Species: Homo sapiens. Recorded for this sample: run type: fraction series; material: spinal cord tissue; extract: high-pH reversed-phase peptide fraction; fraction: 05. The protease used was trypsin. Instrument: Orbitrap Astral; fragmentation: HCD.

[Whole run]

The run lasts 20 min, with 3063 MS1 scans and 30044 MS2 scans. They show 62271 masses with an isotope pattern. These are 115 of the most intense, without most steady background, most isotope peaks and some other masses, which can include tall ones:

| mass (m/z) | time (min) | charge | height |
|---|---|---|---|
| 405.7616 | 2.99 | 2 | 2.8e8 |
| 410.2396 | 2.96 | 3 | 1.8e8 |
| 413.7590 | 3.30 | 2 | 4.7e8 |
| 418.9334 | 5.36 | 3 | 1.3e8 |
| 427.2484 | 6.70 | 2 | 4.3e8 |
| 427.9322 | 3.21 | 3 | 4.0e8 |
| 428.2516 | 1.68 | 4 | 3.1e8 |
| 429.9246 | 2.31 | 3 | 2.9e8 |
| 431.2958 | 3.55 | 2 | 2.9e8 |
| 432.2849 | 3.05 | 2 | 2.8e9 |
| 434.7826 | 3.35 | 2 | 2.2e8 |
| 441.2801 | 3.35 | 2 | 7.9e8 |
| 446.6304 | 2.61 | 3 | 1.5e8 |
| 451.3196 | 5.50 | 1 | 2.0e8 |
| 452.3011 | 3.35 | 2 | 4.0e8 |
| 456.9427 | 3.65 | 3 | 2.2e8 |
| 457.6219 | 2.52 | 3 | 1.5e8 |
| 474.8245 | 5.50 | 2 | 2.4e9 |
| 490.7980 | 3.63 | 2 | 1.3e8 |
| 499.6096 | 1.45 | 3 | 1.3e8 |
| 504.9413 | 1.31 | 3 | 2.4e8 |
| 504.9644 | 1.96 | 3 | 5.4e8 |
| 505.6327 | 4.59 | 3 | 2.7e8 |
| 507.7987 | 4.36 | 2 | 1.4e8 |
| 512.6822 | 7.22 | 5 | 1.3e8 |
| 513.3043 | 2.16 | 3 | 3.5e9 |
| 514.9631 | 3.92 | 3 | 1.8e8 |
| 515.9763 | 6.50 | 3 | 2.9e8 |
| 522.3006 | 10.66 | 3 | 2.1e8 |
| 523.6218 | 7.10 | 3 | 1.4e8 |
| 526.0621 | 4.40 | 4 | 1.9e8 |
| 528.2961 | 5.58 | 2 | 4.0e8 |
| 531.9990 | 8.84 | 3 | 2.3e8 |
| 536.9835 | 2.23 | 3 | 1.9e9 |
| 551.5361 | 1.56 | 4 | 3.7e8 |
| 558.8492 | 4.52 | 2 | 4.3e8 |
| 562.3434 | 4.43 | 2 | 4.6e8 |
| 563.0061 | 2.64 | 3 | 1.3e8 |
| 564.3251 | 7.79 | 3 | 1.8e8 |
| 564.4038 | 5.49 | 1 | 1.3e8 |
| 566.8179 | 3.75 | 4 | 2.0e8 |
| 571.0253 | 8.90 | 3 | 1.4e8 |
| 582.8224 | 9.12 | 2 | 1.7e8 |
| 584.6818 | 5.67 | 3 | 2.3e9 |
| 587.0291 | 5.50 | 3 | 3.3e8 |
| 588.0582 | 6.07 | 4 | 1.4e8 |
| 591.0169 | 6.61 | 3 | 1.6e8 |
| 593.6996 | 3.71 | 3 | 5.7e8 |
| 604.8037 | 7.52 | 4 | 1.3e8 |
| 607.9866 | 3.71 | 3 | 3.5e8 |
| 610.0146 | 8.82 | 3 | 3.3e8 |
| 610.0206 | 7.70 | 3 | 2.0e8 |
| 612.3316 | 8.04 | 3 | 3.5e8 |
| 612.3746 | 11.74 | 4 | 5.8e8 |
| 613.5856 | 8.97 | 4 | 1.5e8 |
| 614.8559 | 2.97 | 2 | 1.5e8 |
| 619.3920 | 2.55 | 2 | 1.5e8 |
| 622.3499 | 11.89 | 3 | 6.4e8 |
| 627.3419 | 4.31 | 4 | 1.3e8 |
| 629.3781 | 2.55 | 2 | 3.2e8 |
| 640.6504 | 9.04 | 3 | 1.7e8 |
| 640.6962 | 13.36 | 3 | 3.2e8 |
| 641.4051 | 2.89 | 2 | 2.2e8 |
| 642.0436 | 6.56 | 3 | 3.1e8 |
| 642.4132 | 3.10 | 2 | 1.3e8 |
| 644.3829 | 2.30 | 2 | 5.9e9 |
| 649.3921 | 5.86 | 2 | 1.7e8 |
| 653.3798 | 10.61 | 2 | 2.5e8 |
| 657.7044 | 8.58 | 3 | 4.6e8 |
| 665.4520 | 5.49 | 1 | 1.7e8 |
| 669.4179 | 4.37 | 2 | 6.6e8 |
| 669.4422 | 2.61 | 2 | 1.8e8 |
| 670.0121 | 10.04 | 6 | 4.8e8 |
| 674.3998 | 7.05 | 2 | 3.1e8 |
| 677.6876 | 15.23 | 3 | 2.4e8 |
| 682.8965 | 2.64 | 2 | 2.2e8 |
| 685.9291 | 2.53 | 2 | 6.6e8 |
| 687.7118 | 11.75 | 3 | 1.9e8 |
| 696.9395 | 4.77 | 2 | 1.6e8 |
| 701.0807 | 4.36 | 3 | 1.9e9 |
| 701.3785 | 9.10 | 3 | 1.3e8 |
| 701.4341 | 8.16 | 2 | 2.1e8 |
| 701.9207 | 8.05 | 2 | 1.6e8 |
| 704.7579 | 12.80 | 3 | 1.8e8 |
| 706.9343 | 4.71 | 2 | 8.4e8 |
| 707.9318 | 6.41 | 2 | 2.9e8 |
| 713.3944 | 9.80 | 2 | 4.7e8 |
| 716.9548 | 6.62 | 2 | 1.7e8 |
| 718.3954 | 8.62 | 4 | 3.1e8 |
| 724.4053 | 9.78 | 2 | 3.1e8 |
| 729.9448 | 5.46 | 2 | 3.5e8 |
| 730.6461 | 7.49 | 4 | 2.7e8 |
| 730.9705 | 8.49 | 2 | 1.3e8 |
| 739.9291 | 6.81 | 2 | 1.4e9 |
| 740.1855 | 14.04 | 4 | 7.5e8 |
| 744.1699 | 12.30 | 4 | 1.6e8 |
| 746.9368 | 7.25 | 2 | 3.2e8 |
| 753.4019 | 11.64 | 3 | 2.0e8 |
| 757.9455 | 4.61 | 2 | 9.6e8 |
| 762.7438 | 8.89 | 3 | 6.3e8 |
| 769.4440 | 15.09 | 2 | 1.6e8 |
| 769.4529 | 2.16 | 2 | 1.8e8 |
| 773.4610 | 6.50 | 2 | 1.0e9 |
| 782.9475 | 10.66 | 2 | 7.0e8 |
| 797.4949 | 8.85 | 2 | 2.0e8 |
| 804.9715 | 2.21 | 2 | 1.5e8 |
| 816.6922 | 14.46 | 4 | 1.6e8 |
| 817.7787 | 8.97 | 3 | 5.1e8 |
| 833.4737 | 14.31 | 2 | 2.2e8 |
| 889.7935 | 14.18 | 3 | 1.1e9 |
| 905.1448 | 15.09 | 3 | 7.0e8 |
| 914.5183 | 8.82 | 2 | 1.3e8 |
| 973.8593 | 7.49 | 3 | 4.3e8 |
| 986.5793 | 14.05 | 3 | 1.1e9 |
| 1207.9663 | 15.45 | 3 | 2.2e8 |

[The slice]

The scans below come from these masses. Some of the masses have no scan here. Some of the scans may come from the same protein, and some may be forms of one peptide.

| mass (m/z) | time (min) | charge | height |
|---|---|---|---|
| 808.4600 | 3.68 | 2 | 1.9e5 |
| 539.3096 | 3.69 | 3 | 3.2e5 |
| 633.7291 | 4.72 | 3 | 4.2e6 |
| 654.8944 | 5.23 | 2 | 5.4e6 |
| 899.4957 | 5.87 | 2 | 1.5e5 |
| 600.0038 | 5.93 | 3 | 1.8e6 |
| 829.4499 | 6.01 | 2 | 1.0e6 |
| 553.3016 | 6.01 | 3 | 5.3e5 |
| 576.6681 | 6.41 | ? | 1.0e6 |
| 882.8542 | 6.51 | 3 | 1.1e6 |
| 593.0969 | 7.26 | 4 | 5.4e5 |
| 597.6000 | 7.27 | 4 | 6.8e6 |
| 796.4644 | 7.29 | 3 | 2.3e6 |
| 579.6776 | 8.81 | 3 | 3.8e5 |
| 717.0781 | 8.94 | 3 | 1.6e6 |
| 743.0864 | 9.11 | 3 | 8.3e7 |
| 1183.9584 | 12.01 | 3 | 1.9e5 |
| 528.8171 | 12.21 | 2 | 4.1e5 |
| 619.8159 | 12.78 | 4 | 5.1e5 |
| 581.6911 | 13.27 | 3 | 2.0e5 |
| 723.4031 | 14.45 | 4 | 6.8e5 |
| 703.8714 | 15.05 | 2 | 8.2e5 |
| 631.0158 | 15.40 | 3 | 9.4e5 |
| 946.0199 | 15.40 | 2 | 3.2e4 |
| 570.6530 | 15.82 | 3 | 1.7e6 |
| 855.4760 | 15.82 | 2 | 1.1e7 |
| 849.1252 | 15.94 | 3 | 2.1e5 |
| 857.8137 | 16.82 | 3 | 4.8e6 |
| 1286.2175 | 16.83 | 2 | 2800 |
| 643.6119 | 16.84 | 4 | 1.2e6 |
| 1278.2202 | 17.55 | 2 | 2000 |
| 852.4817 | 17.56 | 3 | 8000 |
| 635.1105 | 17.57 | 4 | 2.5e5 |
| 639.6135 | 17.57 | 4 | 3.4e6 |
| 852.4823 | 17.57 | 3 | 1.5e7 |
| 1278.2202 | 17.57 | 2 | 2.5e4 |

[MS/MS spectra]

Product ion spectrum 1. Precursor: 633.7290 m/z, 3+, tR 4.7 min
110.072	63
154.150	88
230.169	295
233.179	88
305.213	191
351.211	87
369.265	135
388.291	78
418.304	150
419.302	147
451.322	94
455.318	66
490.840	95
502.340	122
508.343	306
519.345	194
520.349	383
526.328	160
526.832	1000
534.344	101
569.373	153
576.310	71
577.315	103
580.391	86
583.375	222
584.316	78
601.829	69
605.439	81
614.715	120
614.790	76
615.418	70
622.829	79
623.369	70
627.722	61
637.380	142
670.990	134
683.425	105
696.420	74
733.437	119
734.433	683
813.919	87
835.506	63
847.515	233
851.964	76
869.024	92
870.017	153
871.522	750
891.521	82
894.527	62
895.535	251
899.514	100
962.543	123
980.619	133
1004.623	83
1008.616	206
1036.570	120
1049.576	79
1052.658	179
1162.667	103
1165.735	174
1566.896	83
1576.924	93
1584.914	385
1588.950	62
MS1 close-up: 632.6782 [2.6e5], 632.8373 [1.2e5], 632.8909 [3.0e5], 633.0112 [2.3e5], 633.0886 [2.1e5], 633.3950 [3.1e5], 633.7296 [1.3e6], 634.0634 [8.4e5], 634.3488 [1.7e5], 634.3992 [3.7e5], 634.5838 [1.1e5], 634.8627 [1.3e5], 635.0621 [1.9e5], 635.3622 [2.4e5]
Fragment ions: y1+ = 451.322; y2+ = 508.343; y3+ = 637.380; b1+ = 418.304; b4+ = 733.437; b7++ = 696.420; y4-NH3+ = 1052.658; y4-NH3++ = 526.832; parent-H2O+++ = 627.722; intact tag = 305.213
Putative peptide: [TMTpro]-LVESPK[TMTpro]EGK[TMTpro]
Match confidence: 0.55
Other contenders: none close

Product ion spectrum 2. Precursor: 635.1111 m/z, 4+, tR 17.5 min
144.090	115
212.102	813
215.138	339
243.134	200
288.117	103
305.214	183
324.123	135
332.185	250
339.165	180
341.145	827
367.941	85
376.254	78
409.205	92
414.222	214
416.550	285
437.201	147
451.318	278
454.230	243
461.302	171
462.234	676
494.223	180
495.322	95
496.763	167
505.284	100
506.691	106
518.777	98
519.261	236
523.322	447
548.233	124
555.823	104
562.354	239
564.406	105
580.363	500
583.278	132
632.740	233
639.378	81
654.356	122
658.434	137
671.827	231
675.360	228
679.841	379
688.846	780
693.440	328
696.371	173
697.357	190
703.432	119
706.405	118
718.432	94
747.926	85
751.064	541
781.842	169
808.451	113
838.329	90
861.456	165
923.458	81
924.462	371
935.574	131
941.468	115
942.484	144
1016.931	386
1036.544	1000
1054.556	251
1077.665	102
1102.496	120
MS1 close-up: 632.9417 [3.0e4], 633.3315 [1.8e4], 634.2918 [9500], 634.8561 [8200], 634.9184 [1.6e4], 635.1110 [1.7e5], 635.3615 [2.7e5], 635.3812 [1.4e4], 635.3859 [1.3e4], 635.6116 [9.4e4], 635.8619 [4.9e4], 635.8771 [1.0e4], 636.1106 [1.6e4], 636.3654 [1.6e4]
Fragment ions: no assignments
Putative peptide: no peptide assigned

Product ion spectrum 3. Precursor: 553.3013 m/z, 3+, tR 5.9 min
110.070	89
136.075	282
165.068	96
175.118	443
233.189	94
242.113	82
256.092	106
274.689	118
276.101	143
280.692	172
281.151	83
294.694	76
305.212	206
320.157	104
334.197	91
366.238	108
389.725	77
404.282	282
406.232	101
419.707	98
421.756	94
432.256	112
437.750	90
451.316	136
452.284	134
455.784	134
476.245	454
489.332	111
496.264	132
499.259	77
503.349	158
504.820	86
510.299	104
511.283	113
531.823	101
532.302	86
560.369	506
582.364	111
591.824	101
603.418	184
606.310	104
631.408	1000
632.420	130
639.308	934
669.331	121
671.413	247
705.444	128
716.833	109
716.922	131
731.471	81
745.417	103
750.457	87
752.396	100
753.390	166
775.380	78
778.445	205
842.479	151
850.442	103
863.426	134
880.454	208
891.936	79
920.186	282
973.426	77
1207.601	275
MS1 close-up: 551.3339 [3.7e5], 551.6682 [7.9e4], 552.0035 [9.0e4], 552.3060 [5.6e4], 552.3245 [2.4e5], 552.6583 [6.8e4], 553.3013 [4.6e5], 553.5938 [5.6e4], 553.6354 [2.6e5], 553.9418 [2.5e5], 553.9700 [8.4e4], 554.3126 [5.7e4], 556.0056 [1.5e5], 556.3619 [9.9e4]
Fragment ions: y1+ = 175.118; y4+ = 476.245; y5+ = 639.308; y5++ = 320.157; y6+ = 752.396; y7+ = 880.454; b1+ = 404.282; b2+ = 503.349; b3+ = 560.369; b4+ = 631.408; b5+ = 778.445; y7-NH3+ = 863.426; a4+ = 603.418; M[Oxidation]Q internal = 276.101; Imm-Y = 136.075; intact tag = 305.212
Putative peptide: [TMTpro]-VVGAM[Oxidation]QLYSVDR
Match confidence: 0.99
Other contenders: none close
Source protein: Clathrin heavy chain 1 (CLTC, Q00610) (or a close relative)

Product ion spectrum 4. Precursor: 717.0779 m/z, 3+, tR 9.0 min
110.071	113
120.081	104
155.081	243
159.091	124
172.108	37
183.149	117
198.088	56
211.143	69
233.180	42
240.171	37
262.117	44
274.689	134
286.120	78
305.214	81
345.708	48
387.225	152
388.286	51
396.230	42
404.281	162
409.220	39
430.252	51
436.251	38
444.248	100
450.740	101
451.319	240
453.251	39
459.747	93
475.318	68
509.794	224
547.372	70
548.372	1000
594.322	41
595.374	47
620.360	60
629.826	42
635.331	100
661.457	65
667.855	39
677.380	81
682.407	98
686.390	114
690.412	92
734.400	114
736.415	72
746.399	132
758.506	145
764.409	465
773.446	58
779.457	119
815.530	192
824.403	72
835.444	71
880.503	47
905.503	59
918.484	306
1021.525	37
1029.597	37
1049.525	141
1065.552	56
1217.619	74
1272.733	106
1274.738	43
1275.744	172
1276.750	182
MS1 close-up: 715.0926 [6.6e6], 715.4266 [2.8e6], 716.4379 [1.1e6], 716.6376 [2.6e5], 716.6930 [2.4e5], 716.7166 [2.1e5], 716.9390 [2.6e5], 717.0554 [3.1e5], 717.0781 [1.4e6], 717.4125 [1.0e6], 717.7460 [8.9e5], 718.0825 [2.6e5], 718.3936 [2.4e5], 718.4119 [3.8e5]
Fragment ions: y1+ = 451.319; y2+ = 548.372; y2++ = 274.689; y3+ = 661.457; y4+ = 758.506; y5+ = 815.530; b1+ = 404.281; b3+ = 620.360; b4+ = 677.380; b5+ = 764.409; b7+ = 918.484; b8+ = 1049.525; b5-H2O+ = 746.399; b10-H2O+ = 1217.619; a5+ = 736.415; a8+ = 1021.525; PG internal = 155.081; PL-CO internal = 183.149; PL internal = 211.143; PGM internal = 286.120; intact tag = 305.214
Putative peptide: [TMTpro]-VSEGSPGMVSVGPLPK[TMTpro]
Match confidence: 0.99
Other contenders: none close
Source protein: Receptor-type tyrosine-protein phosphatase-like N (PTPRN, Q16849)

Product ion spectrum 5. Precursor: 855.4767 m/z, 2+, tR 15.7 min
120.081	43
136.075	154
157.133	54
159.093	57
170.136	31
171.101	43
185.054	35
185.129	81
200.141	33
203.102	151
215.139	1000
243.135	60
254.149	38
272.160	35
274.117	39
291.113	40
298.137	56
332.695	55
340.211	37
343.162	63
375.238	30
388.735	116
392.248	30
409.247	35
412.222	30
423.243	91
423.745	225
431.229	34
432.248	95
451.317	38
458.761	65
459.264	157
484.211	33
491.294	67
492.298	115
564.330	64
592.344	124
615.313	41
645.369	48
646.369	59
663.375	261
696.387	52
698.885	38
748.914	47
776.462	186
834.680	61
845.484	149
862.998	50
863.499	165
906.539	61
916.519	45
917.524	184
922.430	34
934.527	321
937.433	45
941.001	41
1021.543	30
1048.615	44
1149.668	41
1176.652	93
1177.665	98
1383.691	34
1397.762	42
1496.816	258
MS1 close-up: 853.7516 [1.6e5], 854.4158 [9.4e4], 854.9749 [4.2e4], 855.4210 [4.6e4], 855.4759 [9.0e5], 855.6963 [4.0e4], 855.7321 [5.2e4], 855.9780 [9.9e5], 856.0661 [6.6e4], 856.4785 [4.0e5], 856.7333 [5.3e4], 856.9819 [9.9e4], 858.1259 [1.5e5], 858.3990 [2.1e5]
Fragment ions: y2+ = 215.139; b1+ = 491.294; b2+ = 592.344; b3+ = 663.375; b4+ = 776.462; b5+ = 863.499; b6+ = 934.527; b8+ = 1176.652; b3-H2O+ = 645.369; b5-H2O+ = 845.484; b6-H2O+ = 916.519; a6+ = 906.539; AI-CO internal = 157.133; AI internal = 185.129; LE internal = 243.135; GVP internal = 254.149; AIS internal = 272.160; Imm-Y = 136.075; Imm-W = 159.093; b8+ isotope = 1177.665
Putative peptide: [TMTpro]-WTAISALEYGVPV
Match confidence: 0.99
Other contenders: none close
Source protein: 6-phosphogluconate dehydrogenase, decarboxylating (PGD, P52209)

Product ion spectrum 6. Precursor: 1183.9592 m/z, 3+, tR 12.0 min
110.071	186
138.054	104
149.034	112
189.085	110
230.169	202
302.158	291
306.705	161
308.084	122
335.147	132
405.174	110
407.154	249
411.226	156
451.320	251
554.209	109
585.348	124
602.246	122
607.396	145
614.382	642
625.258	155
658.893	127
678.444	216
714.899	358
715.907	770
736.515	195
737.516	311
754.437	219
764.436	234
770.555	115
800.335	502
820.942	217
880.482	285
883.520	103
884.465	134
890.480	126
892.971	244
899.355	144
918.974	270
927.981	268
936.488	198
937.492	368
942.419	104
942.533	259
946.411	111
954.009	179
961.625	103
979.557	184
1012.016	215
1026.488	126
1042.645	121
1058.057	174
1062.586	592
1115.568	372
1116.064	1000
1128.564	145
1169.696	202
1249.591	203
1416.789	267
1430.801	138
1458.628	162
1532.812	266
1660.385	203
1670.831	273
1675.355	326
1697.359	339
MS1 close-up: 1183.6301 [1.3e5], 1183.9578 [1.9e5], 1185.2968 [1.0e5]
Fragment ions: y1+ = 451.320; y2+ = 614.382; y5+ = 942.533; b1+ = 737.516; b5+ = 1169.696; b5++ = 585.348; b6++ = 658.893; b7+ = 1430.801; b7++ = 715.907; b8++ = 764.436; b13++ = 1058.057; b14++ = 1115.568; b10-H2O++ = 884.465; b11-H2O++ = 927.981; b14++ isotope = 1116.064
Putative peptide: [TMTpro]-K[TMTpro]PGMFFNPEESELDLTYGN[Deamidated]RYK[TMTpro] picked at isotope +1
Match confidence: 0.85
Other contenders: none close
Source protein: Glucose-6-phosphate 1-dehydrogenase (G6PD, P11413)

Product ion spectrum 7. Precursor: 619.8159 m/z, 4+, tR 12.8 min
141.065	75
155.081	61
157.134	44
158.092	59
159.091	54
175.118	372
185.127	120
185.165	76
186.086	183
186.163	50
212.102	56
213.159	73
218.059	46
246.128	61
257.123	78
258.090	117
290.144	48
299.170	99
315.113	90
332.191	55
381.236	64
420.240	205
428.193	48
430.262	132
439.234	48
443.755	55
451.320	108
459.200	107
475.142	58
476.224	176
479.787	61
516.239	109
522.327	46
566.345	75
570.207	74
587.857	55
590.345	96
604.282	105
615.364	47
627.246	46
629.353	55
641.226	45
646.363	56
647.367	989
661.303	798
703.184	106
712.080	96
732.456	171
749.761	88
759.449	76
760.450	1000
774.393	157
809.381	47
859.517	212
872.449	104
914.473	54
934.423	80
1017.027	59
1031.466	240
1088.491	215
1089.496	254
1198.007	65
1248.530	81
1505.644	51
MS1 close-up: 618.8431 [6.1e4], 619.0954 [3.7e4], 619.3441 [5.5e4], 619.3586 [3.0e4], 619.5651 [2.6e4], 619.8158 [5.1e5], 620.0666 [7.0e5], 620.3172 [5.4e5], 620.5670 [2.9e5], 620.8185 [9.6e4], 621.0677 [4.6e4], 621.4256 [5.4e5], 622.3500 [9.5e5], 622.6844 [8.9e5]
Fragment ions: y1+ = 175.118; y2+ = 290.144; y3+ = 476.224; y4+ = 604.282; y5+ = 661.303; y6+ = 774.393; y7+ = 934.423; y8+ = 1031.466; y8++ = 516.239; y9+ = 1088.491; y10+ = 1248.530; b1+ = 420.240; b3+ = 590.345; b4+ = 647.367; b5+ = 760.450; b6+ = 859.517; y1-NH3+ = 158.092; y3-NH3+ = 459.200; b4-H2O+ = 629.353; a5+ = 732.456; GP internal = 155.081; LA-CO internal = 157.134; LA internal = 185.127; IV-CO internal = 185.165; AN internal = 186.086; IV internal = 213.159; C[Carbamidomethyl]G internal = 218.059; ANA internal = 257.123; PC[Carbamidomethyl] internal = 258.090; LAN internal = 299.170; C[Carbamidomethyl]GP internal = 315.113; GPC[Carbamidomethyl]I internal = 428.193; C[Carbamidomethyl]GPC[Carbamidomethyl] internal = 475.142; Imm-W = 159.091; y9+ isotope = 1089.496
Putative peptide: [TMTpro]-DLGGIVLANAC[Carbamidomethyl]GPC[Carbamidomethyl]IGQWDR
Match confidence: 0.99
Other contenders: none close
Source protein: Aconitate hydratase, mitochondrial (ACO2, Q99798)

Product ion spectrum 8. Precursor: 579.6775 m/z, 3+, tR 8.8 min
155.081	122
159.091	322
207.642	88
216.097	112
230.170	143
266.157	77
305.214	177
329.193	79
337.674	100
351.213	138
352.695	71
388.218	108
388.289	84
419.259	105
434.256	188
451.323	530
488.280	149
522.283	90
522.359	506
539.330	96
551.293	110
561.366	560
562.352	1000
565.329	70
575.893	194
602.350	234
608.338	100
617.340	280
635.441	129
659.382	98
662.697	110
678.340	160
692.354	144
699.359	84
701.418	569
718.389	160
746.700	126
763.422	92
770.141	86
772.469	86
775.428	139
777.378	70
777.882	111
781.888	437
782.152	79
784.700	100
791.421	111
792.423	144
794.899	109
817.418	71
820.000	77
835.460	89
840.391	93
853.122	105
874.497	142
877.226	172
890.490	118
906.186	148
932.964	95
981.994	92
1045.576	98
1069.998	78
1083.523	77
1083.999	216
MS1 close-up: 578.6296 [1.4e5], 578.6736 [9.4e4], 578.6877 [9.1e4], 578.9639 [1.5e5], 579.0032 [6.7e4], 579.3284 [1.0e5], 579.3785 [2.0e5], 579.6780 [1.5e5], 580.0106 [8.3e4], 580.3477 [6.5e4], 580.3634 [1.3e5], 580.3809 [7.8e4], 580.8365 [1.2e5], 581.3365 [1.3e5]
Fragment ions: y1+ = 451.323; y2+ = 522.359; y3+ = 635.441; b1+ = 434.256; b3+ = 602.350; b4+ = 701.418; Imm-W = 159.091; intact tag = 305.214
Putative peptide: [TMTpro]-EPAVWSQLAK[TMTpro]
Match confidence: 0.99
Other contenders: none close
Source protein: Clathrin heavy chain 1 (CLTC, Q00610)

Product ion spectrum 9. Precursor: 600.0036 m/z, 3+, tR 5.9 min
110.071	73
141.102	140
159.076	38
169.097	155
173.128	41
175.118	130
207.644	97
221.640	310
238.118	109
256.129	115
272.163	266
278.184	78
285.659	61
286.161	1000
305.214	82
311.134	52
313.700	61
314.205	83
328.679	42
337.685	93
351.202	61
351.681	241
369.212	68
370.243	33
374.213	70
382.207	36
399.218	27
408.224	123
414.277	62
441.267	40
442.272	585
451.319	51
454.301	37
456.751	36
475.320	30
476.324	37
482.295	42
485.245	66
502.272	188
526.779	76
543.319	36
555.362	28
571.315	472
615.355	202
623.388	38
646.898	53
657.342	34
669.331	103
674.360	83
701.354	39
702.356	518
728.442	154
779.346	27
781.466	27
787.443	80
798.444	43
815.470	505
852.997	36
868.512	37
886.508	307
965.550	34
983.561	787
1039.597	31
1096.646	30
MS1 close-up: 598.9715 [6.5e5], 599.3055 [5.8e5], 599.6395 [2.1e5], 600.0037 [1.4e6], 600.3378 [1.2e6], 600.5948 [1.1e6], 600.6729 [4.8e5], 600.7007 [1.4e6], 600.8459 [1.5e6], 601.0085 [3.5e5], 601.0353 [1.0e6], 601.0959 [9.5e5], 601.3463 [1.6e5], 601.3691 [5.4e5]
Fragment ions: y1+ = 175.118; y3+ = 374.213; y4+ = 502.272; y5+ = 615.355; y6+ = 728.442; y7+ = 815.470; y8+ = 886.508; y9+ = 983.561; y10+ = 1096.646; b1+ = 442.272; b1++ = 221.640; b2+ = 571.315; b2++ = 286.161; b3+ = 702.356; b3++ = 351.681; b4++ = 408.224; b5++ = 456.751; y4-NH3+ = 485.245; y7-NH3+ = 798.444; y9-H2O+ = 965.550; b4-H2O++ = 399.218; b7-H2O++ = 526.779; a1+ = 414.277; a2+ = 543.319; a3+ = 674.360; PA-CO internal = 141.102; AS internal = 159.076; PA internal = 169.097; PAS-H2O internal = 238.118; PAS internal = 256.129; SLI internal = 314.205; LPAS internal = 369.212; PASLI internal = 482.295; Imm-H = 110.071; intact tag = 305.214
Putative peptide: [TMTpro]-HEMLPASLIQAQR
Match confidence: 0.99
Other contenders: none close
Source protein: 6-phosphogluconate dehydrogenase, decarboxylating (PGD, P52209)

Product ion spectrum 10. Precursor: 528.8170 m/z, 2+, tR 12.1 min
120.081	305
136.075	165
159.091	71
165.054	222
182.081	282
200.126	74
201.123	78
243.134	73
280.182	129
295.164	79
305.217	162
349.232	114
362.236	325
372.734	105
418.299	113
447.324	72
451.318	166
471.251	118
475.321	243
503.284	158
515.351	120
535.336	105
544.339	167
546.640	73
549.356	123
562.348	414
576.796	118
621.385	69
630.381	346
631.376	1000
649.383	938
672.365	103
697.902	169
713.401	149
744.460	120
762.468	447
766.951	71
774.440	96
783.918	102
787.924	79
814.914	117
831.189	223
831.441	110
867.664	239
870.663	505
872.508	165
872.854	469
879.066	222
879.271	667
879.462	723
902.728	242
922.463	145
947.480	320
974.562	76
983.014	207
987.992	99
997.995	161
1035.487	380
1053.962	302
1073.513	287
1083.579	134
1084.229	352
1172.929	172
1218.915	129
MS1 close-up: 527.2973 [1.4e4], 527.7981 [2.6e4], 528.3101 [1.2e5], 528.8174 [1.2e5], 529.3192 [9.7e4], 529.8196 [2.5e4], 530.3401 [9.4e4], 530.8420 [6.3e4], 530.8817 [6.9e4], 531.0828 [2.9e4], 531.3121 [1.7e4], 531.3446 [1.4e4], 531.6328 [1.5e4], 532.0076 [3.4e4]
Fragment ions: y1+ = 182.081; y2+ = 295.164; b1+ = 362.236; b2+ = 475.321; b3+ = 562.348; b4+ = 649.383; b5+ = 762.468; b3-H2O+ = 544.339; b4-H2O+ = 631.376; b5-H2O+ = 744.460; a2+ = 447.324; a4+ = 621.385; Imm-Y = 136.075; intact tag = 305.217
Putative peptide: [TMTpro]-GLSSLLY
Match confidence: 0.99
Other contenders: none close
Source protein: Tricarboxylate transport protein, mitochondrial (SLC25A1, P53007)

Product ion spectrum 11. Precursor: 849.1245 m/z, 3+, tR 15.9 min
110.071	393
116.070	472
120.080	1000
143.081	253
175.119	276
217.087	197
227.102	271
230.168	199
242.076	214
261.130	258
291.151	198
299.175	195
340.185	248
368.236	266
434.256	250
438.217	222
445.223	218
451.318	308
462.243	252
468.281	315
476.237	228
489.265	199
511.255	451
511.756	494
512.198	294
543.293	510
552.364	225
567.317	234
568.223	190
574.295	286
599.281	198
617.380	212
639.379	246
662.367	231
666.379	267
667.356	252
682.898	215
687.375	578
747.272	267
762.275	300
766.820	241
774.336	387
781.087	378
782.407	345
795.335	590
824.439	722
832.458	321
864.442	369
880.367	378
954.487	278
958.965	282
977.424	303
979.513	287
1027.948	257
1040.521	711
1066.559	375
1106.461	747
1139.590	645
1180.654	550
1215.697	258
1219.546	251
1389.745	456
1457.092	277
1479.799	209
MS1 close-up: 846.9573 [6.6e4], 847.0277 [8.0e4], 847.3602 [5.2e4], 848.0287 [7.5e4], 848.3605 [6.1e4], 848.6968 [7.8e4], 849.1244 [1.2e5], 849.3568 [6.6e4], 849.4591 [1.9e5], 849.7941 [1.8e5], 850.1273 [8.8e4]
Fragment ions: y1+ = 175.119; y5+ = 574.295; y6+ = 687.375; y7+ = 824.439; y9+ = 1066.559; y15++ = 832.458; b3+ = 666.379; b7+ = 1040.521; b8+ = 1139.590; b11+ = 1479.799; y12-NH3+ = 1389.745; b5-H2O+ = 864.442; Imm-H = 110.071; Imm-F = 120.080
Putative peptide: [TMTpro]-FDVN[Deamidated]TSAVQVLIEHIGNLDR
Match confidence: 0.95
Other contenders: none close
Source protein: Clathrin heavy chain 1 (CLTC, Q00610)

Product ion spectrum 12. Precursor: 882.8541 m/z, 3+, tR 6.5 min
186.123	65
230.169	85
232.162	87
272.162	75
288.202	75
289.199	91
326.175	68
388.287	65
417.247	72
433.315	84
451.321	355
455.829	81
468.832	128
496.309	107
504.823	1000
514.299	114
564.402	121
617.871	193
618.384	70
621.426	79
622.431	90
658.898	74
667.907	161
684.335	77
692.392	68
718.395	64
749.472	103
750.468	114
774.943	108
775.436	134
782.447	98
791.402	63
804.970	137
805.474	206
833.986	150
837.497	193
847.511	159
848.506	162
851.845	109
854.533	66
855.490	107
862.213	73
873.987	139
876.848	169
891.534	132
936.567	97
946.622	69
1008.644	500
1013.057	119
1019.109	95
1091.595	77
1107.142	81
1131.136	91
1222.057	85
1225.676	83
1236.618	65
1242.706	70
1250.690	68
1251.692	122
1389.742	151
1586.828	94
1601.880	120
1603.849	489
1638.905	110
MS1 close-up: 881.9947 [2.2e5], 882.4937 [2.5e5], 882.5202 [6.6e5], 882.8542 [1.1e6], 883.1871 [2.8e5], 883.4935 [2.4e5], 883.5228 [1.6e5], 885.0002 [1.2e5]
Fragment ions: y1+ = 451.321; y2+ = 564.402; y3+ = 621.426; y4+ = 750.468; y5+ = 837.497; y6+ = 936.567; b3+ = 1008.644; b3++ = 504.823; b5++ = 617.871; b8++ = 804.970; b9++ = 855.490; b12++ = 1013.057; b3-NH3++ = 496.309; b6-NH3++ = 658.898; a1+ = 433.315; parent-NH3+++ = 876.848; y3+ isotope = 622.431; b8++ isotope = 805.474
Putative peptide: [TMTpro]-RK[TMTpro]DPEVFQTVSEGLK[TMTpro] picked at isotope +1
Match confidence: 0.99
Other contenders: none close
Source protein: EH domain-containing protein 3 (EHD3, Q9NZN3)

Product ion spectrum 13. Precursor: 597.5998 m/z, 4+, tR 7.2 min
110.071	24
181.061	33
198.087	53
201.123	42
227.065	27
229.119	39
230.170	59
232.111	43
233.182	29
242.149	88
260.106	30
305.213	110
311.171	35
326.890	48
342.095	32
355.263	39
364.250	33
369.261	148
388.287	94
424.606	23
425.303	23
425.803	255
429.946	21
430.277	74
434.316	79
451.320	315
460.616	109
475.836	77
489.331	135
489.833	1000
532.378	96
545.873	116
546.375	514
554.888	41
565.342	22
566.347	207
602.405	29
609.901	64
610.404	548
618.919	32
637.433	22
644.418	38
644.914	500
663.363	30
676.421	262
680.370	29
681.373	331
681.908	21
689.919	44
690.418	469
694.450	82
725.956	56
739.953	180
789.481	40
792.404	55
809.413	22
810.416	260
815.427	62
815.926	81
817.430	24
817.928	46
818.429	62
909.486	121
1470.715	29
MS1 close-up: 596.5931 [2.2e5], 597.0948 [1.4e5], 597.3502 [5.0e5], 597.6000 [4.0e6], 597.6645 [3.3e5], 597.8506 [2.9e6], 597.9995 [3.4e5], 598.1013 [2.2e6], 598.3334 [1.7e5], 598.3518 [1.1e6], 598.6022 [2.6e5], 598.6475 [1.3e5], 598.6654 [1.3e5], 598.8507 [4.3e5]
Fragment ions: y1+ = 451.320; y2+ = 566.347; y3+ = 681.373; y4+ = 810.416; y5+ = 909.486; b1++ = 369.261; b2++ = 425.803; b3++ = 489.833; b4++ = 546.375; b5++ = 610.404; b6++ = 690.418; b7++ = 739.953; b8++ = 789.481; y3-H2O+ = 663.363; y4-H2O+ = 792.404; y11-NH3++ = 817.430; b6-NH3++ = 681.908; VE-CO internal = 201.123; VE internal = 229.119; C[Carbamidomethyl]V-CO internal = 232.111; LQ internal = 242.149; C[Carbamidomethyl]V internal = 260.106; intact tag = 305.213; y11-NH3++ isotope = 817.928; y11-NH3++ 2nd isotope = 818.429
Putative peptide: [TMTpro]-K[TMTpro]LQIQC[Carbamidomethyl]VVEDDK[TMTpro]
Match confidence: 0.99
Other contenders: none close
Source protein: Elongation factor 1-delta (EEF1D, P29692) (or a close relative)

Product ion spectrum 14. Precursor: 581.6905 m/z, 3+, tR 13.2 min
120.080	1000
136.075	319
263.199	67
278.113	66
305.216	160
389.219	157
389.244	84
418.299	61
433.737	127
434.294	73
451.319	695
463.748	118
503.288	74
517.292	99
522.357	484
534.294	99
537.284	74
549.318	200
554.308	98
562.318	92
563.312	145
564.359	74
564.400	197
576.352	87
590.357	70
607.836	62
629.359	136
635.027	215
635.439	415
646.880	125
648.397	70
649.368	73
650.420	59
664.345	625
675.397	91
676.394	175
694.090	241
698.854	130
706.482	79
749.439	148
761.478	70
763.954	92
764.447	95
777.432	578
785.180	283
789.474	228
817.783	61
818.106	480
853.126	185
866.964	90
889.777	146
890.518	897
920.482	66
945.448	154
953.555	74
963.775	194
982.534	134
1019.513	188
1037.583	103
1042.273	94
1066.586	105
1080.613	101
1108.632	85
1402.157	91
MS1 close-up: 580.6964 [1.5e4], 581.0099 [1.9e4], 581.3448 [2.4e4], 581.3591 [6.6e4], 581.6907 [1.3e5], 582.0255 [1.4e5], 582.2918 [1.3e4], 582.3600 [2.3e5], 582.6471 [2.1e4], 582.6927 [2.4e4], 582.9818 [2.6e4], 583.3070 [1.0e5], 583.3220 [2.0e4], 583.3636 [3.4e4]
Fragment ions: y1+ = 451.319; y2+ = 522.357; y3+ = 635.439; y4+ = 706.482; b3+ = 664.345; b4+ = 777.432; b5+ = 890.518; b6+ = 1037.583; b7+ = 1108.632; y1-NH3+ = 434.294; b2-H2O+ = 517.292; a4+ = 749.439; ELIF internal = 503.288; Imm-F = 120.080; intact tag = 305.216
Putative peptide: [TMTpro]-ETELIFALAK[TMTpro]
Match confidence: 0.99
Other contenders: none close
Source protein: Clathrin heavy chain 1 (CLTC, Q00610) (or a close relative)

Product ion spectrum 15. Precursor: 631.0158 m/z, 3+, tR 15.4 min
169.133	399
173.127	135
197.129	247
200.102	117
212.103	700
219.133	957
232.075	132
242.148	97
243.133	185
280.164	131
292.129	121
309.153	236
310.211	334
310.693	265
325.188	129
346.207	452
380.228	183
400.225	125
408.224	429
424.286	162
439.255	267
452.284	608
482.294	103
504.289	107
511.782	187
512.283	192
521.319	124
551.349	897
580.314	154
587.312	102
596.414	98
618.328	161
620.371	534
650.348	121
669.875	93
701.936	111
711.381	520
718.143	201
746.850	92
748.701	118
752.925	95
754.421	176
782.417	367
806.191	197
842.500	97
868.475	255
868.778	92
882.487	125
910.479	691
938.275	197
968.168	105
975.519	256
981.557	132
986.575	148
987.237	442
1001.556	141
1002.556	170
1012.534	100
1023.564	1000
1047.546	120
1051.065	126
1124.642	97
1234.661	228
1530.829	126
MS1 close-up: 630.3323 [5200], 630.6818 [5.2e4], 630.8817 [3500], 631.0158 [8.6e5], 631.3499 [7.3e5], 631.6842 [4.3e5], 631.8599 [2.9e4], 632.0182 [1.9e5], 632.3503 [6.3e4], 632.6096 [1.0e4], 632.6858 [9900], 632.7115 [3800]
Fragment ions: y2+ = 219.133; y8+ = 868.475; y9+ = 981.557; b1+ = 452.284; b2+ = 551.349; b3+ = 711.381; b4+ = 782.417; b5+ = 910.479; b6+ = 1023.564; b8+ = 1234.661; a1+ = 424.286; a4+ = 754.421; a5+ = 882.487; PNP internal = 309.153; PVL internal = 310.211; LPN internal = 325.188; PNPV internal = 408.224; PVLE internal = 439.255; PNPVLE internal = 650.348
Putative peptide: [TMTpro]-FVC[Carbamidomethyl]AQLPNPVLESI
Match confidence: 0.99
Other contenders: none close
Source protein: EH domain-containing protein 3 (EHD3, Q9NZN3)

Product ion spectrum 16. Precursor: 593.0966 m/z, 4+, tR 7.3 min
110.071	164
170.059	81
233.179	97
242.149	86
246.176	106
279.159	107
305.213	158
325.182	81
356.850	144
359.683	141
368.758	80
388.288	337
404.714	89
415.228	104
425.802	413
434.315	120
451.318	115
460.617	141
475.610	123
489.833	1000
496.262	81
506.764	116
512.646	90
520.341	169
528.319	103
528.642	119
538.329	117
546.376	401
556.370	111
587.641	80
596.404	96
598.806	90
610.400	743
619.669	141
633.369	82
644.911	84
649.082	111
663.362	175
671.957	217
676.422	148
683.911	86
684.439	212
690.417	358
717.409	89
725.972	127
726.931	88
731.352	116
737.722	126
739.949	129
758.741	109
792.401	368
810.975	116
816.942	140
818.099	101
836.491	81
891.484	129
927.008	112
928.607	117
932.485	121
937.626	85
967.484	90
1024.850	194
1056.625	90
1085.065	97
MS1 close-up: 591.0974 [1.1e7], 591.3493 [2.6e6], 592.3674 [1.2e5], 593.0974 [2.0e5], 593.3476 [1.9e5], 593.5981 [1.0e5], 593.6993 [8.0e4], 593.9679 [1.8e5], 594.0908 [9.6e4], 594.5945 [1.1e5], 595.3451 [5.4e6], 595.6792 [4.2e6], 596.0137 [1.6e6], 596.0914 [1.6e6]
Fragment ions: y1+ = 451.318; y3+ = 663.362; y4+ = 792.401; y5+ = 891.484; y11++ = 816.942; b2++ = 425.802; b3++ = 489.833; b4++ = 546.376; b5++ = 610.400; b6++ = 690.417; b7++ = 739.949; intact tag = 305.213
Putative peptide: [TMTpro]-K[TMTpro]LQIQC[Carbamidomethyl]VVEDD[Dehydrated]K[TMTpro]
Match confidence: 0.45
Other contenders: [TMTpro]-K[TMTpro]LQIQC[Carbamidomethyl]VVED[Dehydrated]DK[TMTpro], 0.45
The doubt is over which residue is modified.
Source protein: Elongation factor 1-delta (EEF1D, P29692) (or a close relative)

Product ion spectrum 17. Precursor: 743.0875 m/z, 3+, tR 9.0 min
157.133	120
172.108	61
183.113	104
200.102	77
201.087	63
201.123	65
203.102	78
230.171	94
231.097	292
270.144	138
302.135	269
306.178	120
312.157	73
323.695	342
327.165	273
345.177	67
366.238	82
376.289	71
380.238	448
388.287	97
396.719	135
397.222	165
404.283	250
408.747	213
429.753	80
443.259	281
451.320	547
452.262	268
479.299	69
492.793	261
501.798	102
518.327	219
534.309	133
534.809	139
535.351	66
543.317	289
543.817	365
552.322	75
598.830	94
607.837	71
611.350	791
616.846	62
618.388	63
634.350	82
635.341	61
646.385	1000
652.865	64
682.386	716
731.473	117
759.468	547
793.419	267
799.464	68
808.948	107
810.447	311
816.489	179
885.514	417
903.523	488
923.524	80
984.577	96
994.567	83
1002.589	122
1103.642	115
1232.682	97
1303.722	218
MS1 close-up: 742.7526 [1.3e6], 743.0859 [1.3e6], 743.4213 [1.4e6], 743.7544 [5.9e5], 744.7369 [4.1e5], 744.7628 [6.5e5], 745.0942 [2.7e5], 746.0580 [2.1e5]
Fragment ions: no assignments
Putative peptide: unidentified

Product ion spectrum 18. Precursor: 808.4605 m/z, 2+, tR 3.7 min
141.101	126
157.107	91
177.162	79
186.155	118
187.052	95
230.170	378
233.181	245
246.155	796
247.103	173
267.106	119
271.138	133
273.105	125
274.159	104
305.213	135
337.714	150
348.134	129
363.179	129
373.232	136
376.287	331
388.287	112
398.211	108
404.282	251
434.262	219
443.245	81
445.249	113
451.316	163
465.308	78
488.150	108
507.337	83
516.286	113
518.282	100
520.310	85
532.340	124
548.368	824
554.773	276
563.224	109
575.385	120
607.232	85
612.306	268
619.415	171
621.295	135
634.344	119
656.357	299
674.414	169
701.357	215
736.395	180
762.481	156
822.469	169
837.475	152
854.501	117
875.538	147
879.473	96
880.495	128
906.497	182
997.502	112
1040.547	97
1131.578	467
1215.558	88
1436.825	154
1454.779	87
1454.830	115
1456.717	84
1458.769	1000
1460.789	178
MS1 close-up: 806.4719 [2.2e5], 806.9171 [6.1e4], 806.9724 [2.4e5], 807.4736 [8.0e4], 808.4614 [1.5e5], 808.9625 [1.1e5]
Fragment ions: y1+ = 451.316; y2+ = 548.368; y3+ = 619.415; b1+ = 404.282; b2+ = 532.340; b4+ = 674.414; b5+ = 837.475; b6+ = 997.502; a1+ = 376.287; a3+ = 575.385; QAA internal = 271.138; intact tag = 305.213
Putative peptide: [TMTpro]-VQAAYC[Carbamidomethyl]APK[TMTpro]
Match confidence: 0.99
Other contenders: none close
Source protein: Serine/threonine-protein kinase OSR1 (OXSR1, O95747)

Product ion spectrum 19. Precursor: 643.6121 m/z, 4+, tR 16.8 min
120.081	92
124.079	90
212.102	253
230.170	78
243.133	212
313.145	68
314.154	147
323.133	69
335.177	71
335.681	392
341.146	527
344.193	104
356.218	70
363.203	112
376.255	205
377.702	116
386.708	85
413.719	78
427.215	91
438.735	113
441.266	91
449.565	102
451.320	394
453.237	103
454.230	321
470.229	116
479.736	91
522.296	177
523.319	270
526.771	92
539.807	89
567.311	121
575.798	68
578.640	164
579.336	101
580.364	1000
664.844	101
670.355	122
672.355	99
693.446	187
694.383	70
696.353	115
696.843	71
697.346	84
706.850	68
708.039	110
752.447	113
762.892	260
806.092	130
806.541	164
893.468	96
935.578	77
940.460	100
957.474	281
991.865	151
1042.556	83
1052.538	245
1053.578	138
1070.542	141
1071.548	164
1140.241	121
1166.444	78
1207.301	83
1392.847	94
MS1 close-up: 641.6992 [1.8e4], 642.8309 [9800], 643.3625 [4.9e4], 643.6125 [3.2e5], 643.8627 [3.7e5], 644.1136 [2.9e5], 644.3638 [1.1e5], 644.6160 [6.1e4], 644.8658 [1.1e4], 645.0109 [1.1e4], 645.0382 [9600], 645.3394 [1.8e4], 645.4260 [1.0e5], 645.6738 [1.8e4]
Fragment ions: y1+ = 451.320; y2+ = 580.364; y3+ = 693.446; y4+ = 806.541; y5+ = 935.578; b1+ = 376.255; b2+ = 523.319; b3+ = 670.355; b6+ = 957.474; b7+ = 1070.542; b6-CH4SO+ = 893.468; b7-H2O+ = 1052.538; a7+ = 1042.556; PNE-H2O internal = 323.133; PNE internal = 341.146; ELI internal = 356.218; LPNE internal = 454.230; PNELI internal = 567.311; PNELIE internal = 696.353; Imm-F = 120.081; b7+ isotope = 1071.548
Putative peptide: [TMTpro]-AFM[Oxidation]TADLPNELIELLEK[TMTpro]
Match confidence: 0.99
Other contenders: none close
Source protein: Clathrin heavy chain 1 (CLTC, Q00610) (or a close relative)

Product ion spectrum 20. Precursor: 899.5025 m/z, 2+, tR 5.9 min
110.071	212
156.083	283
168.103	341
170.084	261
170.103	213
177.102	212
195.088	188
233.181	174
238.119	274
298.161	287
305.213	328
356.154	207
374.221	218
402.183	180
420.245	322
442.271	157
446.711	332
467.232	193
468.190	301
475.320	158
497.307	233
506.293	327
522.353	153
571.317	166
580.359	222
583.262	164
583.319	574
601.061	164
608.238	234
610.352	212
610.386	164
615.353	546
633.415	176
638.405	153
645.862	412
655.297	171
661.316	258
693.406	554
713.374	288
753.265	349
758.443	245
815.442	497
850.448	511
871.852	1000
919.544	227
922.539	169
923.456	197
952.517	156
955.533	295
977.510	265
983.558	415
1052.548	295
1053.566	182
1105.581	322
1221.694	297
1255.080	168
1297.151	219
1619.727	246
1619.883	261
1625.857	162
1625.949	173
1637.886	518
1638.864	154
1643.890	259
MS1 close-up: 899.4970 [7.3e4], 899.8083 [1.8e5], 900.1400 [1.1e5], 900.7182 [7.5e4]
The same neutral mass as scan 9, at another charge and at about the same time. Shared peaks include scan 9's b1+, b2+, y3+, y5+ and y9+.
Fragment ions: y3+ = 374.221; y5+ = 615.353; y9+ = 983.558; b1+ = 442.271; b2+ = 571.317; b4+ = 815.442; b7-H2O+ = 1052.548; b8-H2O++ = 583.319; Imm-H = 110.071; intact tag = 305.213
Putative peptide: [TMTpro]-HEMLPASLIQAQR
Match confidence: 0.90
Other contenders: none close
Source protein: 6-phosphogluconate dehydrogenase, decarboxylating (PGD, P52209)

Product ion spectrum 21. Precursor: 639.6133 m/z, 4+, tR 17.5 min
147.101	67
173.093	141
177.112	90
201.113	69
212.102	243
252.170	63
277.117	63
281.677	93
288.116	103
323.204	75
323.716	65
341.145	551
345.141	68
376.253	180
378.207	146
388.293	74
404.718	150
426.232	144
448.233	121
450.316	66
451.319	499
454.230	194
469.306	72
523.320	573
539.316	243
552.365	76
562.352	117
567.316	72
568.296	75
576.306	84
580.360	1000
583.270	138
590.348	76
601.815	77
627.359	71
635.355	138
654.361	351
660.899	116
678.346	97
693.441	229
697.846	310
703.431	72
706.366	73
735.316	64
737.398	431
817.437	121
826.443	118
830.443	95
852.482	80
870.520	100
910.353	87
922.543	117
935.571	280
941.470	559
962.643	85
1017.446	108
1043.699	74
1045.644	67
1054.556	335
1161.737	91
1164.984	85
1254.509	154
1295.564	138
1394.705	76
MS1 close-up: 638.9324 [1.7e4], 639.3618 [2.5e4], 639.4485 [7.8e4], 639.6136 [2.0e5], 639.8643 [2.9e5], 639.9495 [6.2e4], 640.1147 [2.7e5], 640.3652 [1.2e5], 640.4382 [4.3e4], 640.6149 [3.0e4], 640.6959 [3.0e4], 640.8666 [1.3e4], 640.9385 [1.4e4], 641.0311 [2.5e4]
Relative to scan 19, the neutral mass is about 16.00 Da lighter. Shared peaks include scan 19's b1+, b2+, y1+, y2+, y3+ and y5+. Shifted by that mass: that scan's b3+ to 654.361, b6+ to 941.470, b7+ to 1054.556.
Fragment ions: y1+ = 451.319; y2+ = 580.360; y3+ = 693.441; y5+ = 935.571; y7+ = 1161.737; b1+ = 376.253; b2+ = 523.320; b3+ = 654.361; b5+ = 826.443; b6+ = 941.470; b7+ = 1054.556; b10+ = 1394.705; y2-H2O+ = 562.352; y2-H2O++ = 281.677; b4-H2O+ = 737.398; parent-NH3++++ = 635.355; parent+++ = 852.482; TA internal = 173.093; PN internal = 212.102; TAD internal = 288.116; PNE internal = 341.145; LPNE internal = 454.230; PNELI internal = 567.316
Putative peptide: [TMTpro]-AFMTADLPNELIELLEK[TMTpro]
Match confidence: 0.99
Other contenders: none close
Source protein: Clathrin heavy chain 1 (CLTC, Q00610) (or a close relative)

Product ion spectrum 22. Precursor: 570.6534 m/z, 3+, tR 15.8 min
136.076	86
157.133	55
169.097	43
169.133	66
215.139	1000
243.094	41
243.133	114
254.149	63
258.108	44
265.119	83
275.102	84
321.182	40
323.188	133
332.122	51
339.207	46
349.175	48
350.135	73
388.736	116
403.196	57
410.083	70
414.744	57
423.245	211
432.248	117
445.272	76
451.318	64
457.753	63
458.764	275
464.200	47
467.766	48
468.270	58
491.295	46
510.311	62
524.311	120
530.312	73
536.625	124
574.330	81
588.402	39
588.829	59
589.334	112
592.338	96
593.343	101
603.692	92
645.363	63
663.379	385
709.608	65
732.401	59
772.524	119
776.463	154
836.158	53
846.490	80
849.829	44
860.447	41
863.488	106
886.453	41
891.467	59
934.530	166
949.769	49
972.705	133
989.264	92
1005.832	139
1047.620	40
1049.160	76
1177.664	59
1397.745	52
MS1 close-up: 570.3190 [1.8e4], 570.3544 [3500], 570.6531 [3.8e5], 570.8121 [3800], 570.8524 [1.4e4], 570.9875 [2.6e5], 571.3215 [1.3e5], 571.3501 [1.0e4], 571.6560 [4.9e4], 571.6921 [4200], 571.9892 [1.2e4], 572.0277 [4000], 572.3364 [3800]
The same neutral mass as scan 5, in a different charge state and at about the same time. Recurring here: that scan's b1+, b2+, b3+, b4+, b5+, b6+ and y2+.
Fragment ions: y2+ = 215.139; b1+ = 491.295; b2+ = 592.338; b3+ = 663.379; b4+ = 776.463; b5+ = 863.488; b6+ = 934.530; b7+ = 1047.620; b2-H2O+ = 574.330; b3-H2O+ = 645.363; GVP internal = 254.149; EYG-H2O internal = 332.122; EYG internal = 350.135; Imm-Y = 136.076
Putative peptide: [TMTpro]-WTAISALEYGVPV
Match confidence: 0.99
Other contenders: none close
Source protein: 6-phosphogluconate dehydrogenase, decarboxylating (PGD, P52209)

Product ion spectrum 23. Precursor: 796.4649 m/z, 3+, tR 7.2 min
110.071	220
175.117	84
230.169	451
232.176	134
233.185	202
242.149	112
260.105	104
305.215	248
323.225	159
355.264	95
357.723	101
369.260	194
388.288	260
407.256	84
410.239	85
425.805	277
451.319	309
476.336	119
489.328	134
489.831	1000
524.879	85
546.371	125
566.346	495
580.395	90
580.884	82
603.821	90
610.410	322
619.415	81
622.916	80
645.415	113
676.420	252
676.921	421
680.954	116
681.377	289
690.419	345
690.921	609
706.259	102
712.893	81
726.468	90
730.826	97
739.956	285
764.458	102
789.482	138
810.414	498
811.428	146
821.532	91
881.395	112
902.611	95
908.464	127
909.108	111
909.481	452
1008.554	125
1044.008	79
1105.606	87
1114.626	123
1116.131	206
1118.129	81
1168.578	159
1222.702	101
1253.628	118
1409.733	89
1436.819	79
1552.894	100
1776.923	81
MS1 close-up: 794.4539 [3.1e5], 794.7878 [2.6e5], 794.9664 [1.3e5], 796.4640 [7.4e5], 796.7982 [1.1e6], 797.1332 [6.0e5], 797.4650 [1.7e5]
The same neutral mass as scan 13, at another charge and at about the same time. Shared peaks include scan 13's b6++, b7++, b8++, y1+, y2+, y3+, y4+ and y5+.
Fragment ions: y1+ = 451.319; y2+ = 566.346; y3+ = 681.377; y4+ = 810.414; y5+ = 909.481; y6+ = 1008.554; y7+ = 1168.578; y9+ = 1409.733; b1++ = 369.260; b2++ = 425.805; b3++ = 489.831; b4++ = 546.371; b5++ = 610.410; b6++ = 690.419; b7++ = 739.956; b8++ = 789.482; LQ internal = 242.149; C[Carbamidomethyl]V internal = 260.105; intact tag = 305.215
Putative peptide: [TMTpro]-K[TMTpro]LQIQC[Carbamidomethyl]VVEDDK[TMTpro]
Match confidence: 0.99
Other contenders: none close
Source protein: Elongation factor 1-delta (EEF1D, P29692) (or a close relative)

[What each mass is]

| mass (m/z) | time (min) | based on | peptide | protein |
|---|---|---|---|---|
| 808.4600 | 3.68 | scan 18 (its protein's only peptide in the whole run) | [TMTpro]-VQAAYC[Carbamidomethyl]APK[TMTpro] | OXSR1 (rests on one peptide) |
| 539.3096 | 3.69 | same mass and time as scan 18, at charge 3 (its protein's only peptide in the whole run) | [TMTpro]-VQAAYC[Carbamidomethyl]APK[TMTpro] | OXSR1 (rests on one peptide) |
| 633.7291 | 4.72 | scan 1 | [TMTpro]-LVESPK[TMTpro]EGK[TMTpro] (uncertain) | - |
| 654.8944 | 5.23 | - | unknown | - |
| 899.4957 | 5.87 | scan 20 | [TMTpro]-HEMLPASLIQAQR | PGD |
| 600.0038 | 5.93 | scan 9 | [TMTpro]-HEMLPASLIQAQR | PGD |
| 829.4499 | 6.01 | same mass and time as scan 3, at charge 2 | [TMTpro]-VVGAM[Oxidation]QLYSVDR | CLTC (or a close relative) |
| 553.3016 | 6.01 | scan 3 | [TMTpro]-VVGAM[Oxidation]QLYSVDR | CLTC (or a close relative) |
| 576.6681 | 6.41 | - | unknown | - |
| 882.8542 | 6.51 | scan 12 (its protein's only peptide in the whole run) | [TMTpro]-RK[TMTpro]DPEVFQTVSEGLK[TMTpro] picked at isotope +1 | EHD3 (rests on one peptide) |
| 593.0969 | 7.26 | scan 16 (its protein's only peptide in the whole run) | [TMTpro]-K[TMTpro]LQIQC[Carbamidomethyl]VVEDD[Dehydrated]K[TMTpro] (site uncertain) | EEF1D (or a close relative) (rests on one peptide) |
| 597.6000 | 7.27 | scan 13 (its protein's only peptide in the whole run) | [TMTpro]-K[TMTpro]LQIQC[Carbamidomethyl]VVEDDK[TMTpro] | EEF1D (or a close relative) (rests on one peptide) |
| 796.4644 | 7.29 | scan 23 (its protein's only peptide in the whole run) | [TMTpro]-K[TMTpro]LQIQC[Carbamidomethyl]VVEDDK[TMTpro] | EEF1D (or a close relative) (rests on one peptide) |
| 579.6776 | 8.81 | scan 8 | [TMTpro]-EPAVWSQLAK[TMTpro] | CLTC |
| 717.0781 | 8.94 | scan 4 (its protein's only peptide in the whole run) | [TMTpro]-VSEGSPGMVSVGPLPK[TMTpro] | PTPRN (rests on one peptide) |
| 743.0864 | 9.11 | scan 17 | unknown | - |
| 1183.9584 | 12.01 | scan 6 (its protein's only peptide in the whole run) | [TMTpro]-K[TMTpro]PGMFFNPEESELDLTYGN[Deamidated]RYK[TMTpro] picked at isotope +1 | G6PD (rests on one peptide) |
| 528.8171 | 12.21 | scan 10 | [TMTpro]-GLSSLLY | SLC25A1 |
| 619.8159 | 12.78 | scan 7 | [TMTpro]-DLGGIVLANAC[Carbamidomethyl]GPC[Carbamidomethyl]IGQWDR | ACO2 |
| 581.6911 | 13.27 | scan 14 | [TMTpro]-ETELIFALAK[TMTpro] | CLTC (or a close relative) |
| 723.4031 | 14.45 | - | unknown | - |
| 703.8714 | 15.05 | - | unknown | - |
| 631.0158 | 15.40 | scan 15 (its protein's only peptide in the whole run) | [TMTpro]-FVC[Carbamidomethyl]AQLPNPVLESI | EHD3 (rests on one peptide) |
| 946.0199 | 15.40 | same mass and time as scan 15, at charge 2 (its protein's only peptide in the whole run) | [TMTpro]-FVC[Carbamidomethyl]AQLPNPVLESI | EHD3 (rests on one peptide) |
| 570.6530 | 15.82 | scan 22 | [TMTpro]-WTAISALEYGVPV | PGD |
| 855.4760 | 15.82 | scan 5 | [TMTpro]-WTAISALEYGVPV | PGD |
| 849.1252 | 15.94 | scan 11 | [TMTpro]-FDVN[Deamidated]TSAVQVLIEHIGNLDR | CLTC |
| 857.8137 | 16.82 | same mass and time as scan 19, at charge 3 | [TMTpro]-AFM[Oxidation]TADLPNELIELLEK[TMTpro] | CLTC (or a close relative) |
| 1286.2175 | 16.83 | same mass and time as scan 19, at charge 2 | [TMTpro]-AFM[Oxidation]TADLPNELIELLEK[TMTpro] | CLTC (or a close relative) |
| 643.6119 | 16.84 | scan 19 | [TMTpro]-AFM[Oxidation]TADLPNELIELLEK[TMTpro] | CLTC (or a close relative) |
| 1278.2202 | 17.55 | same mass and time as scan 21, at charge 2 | [TMTpro]-AFMTADLPNELIELLEK[TMTpro] | CLTC (or a close relative) |
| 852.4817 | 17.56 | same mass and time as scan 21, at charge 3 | [TMTpro]-AFMTADLPNELIELLEK[TMTpro] | CLTC (or a close relative) |
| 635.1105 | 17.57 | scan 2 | unknown | - |
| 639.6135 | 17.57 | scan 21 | [TMTpro]-AFMTADLPNELIELLEK[TMTpro] | CLTC (or a close relative) |
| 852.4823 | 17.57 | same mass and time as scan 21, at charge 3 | [TMTpro]-AFMTADLPNELIELLEK[TMTpro] | CLTC (or a close relative) |
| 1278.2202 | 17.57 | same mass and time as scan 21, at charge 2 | [TMTpro]-AFMTADLPNELIELLEK[TMTpro] | CLTC (or a close relative) |

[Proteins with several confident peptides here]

- Scans 3, 8, 11, 14, 19 and 21: 5 peptides of Clathrin heavy chain 1 (CLTC, Q00610). These scans cover residues 177-188, 994-1010, 1075-1094, 1104-1113 and 1170-1179 of its 1675 residues. 3 of the peptides could also come from a close relative.
- Scans 5, 9, 20 and 22: 2 peptides of 6-phosphogluconate dehydrogenase, decarboxylating (PGD, P52209). These scans cover residues 266-278 and 435-447 of its 483 residues.
- Scans 12 and 15: 2 peptides of EH domain-containing protein 3 (EHD3, Q9NZN3). These scans cover residues 12-26 and 136-149 of its 535 residues.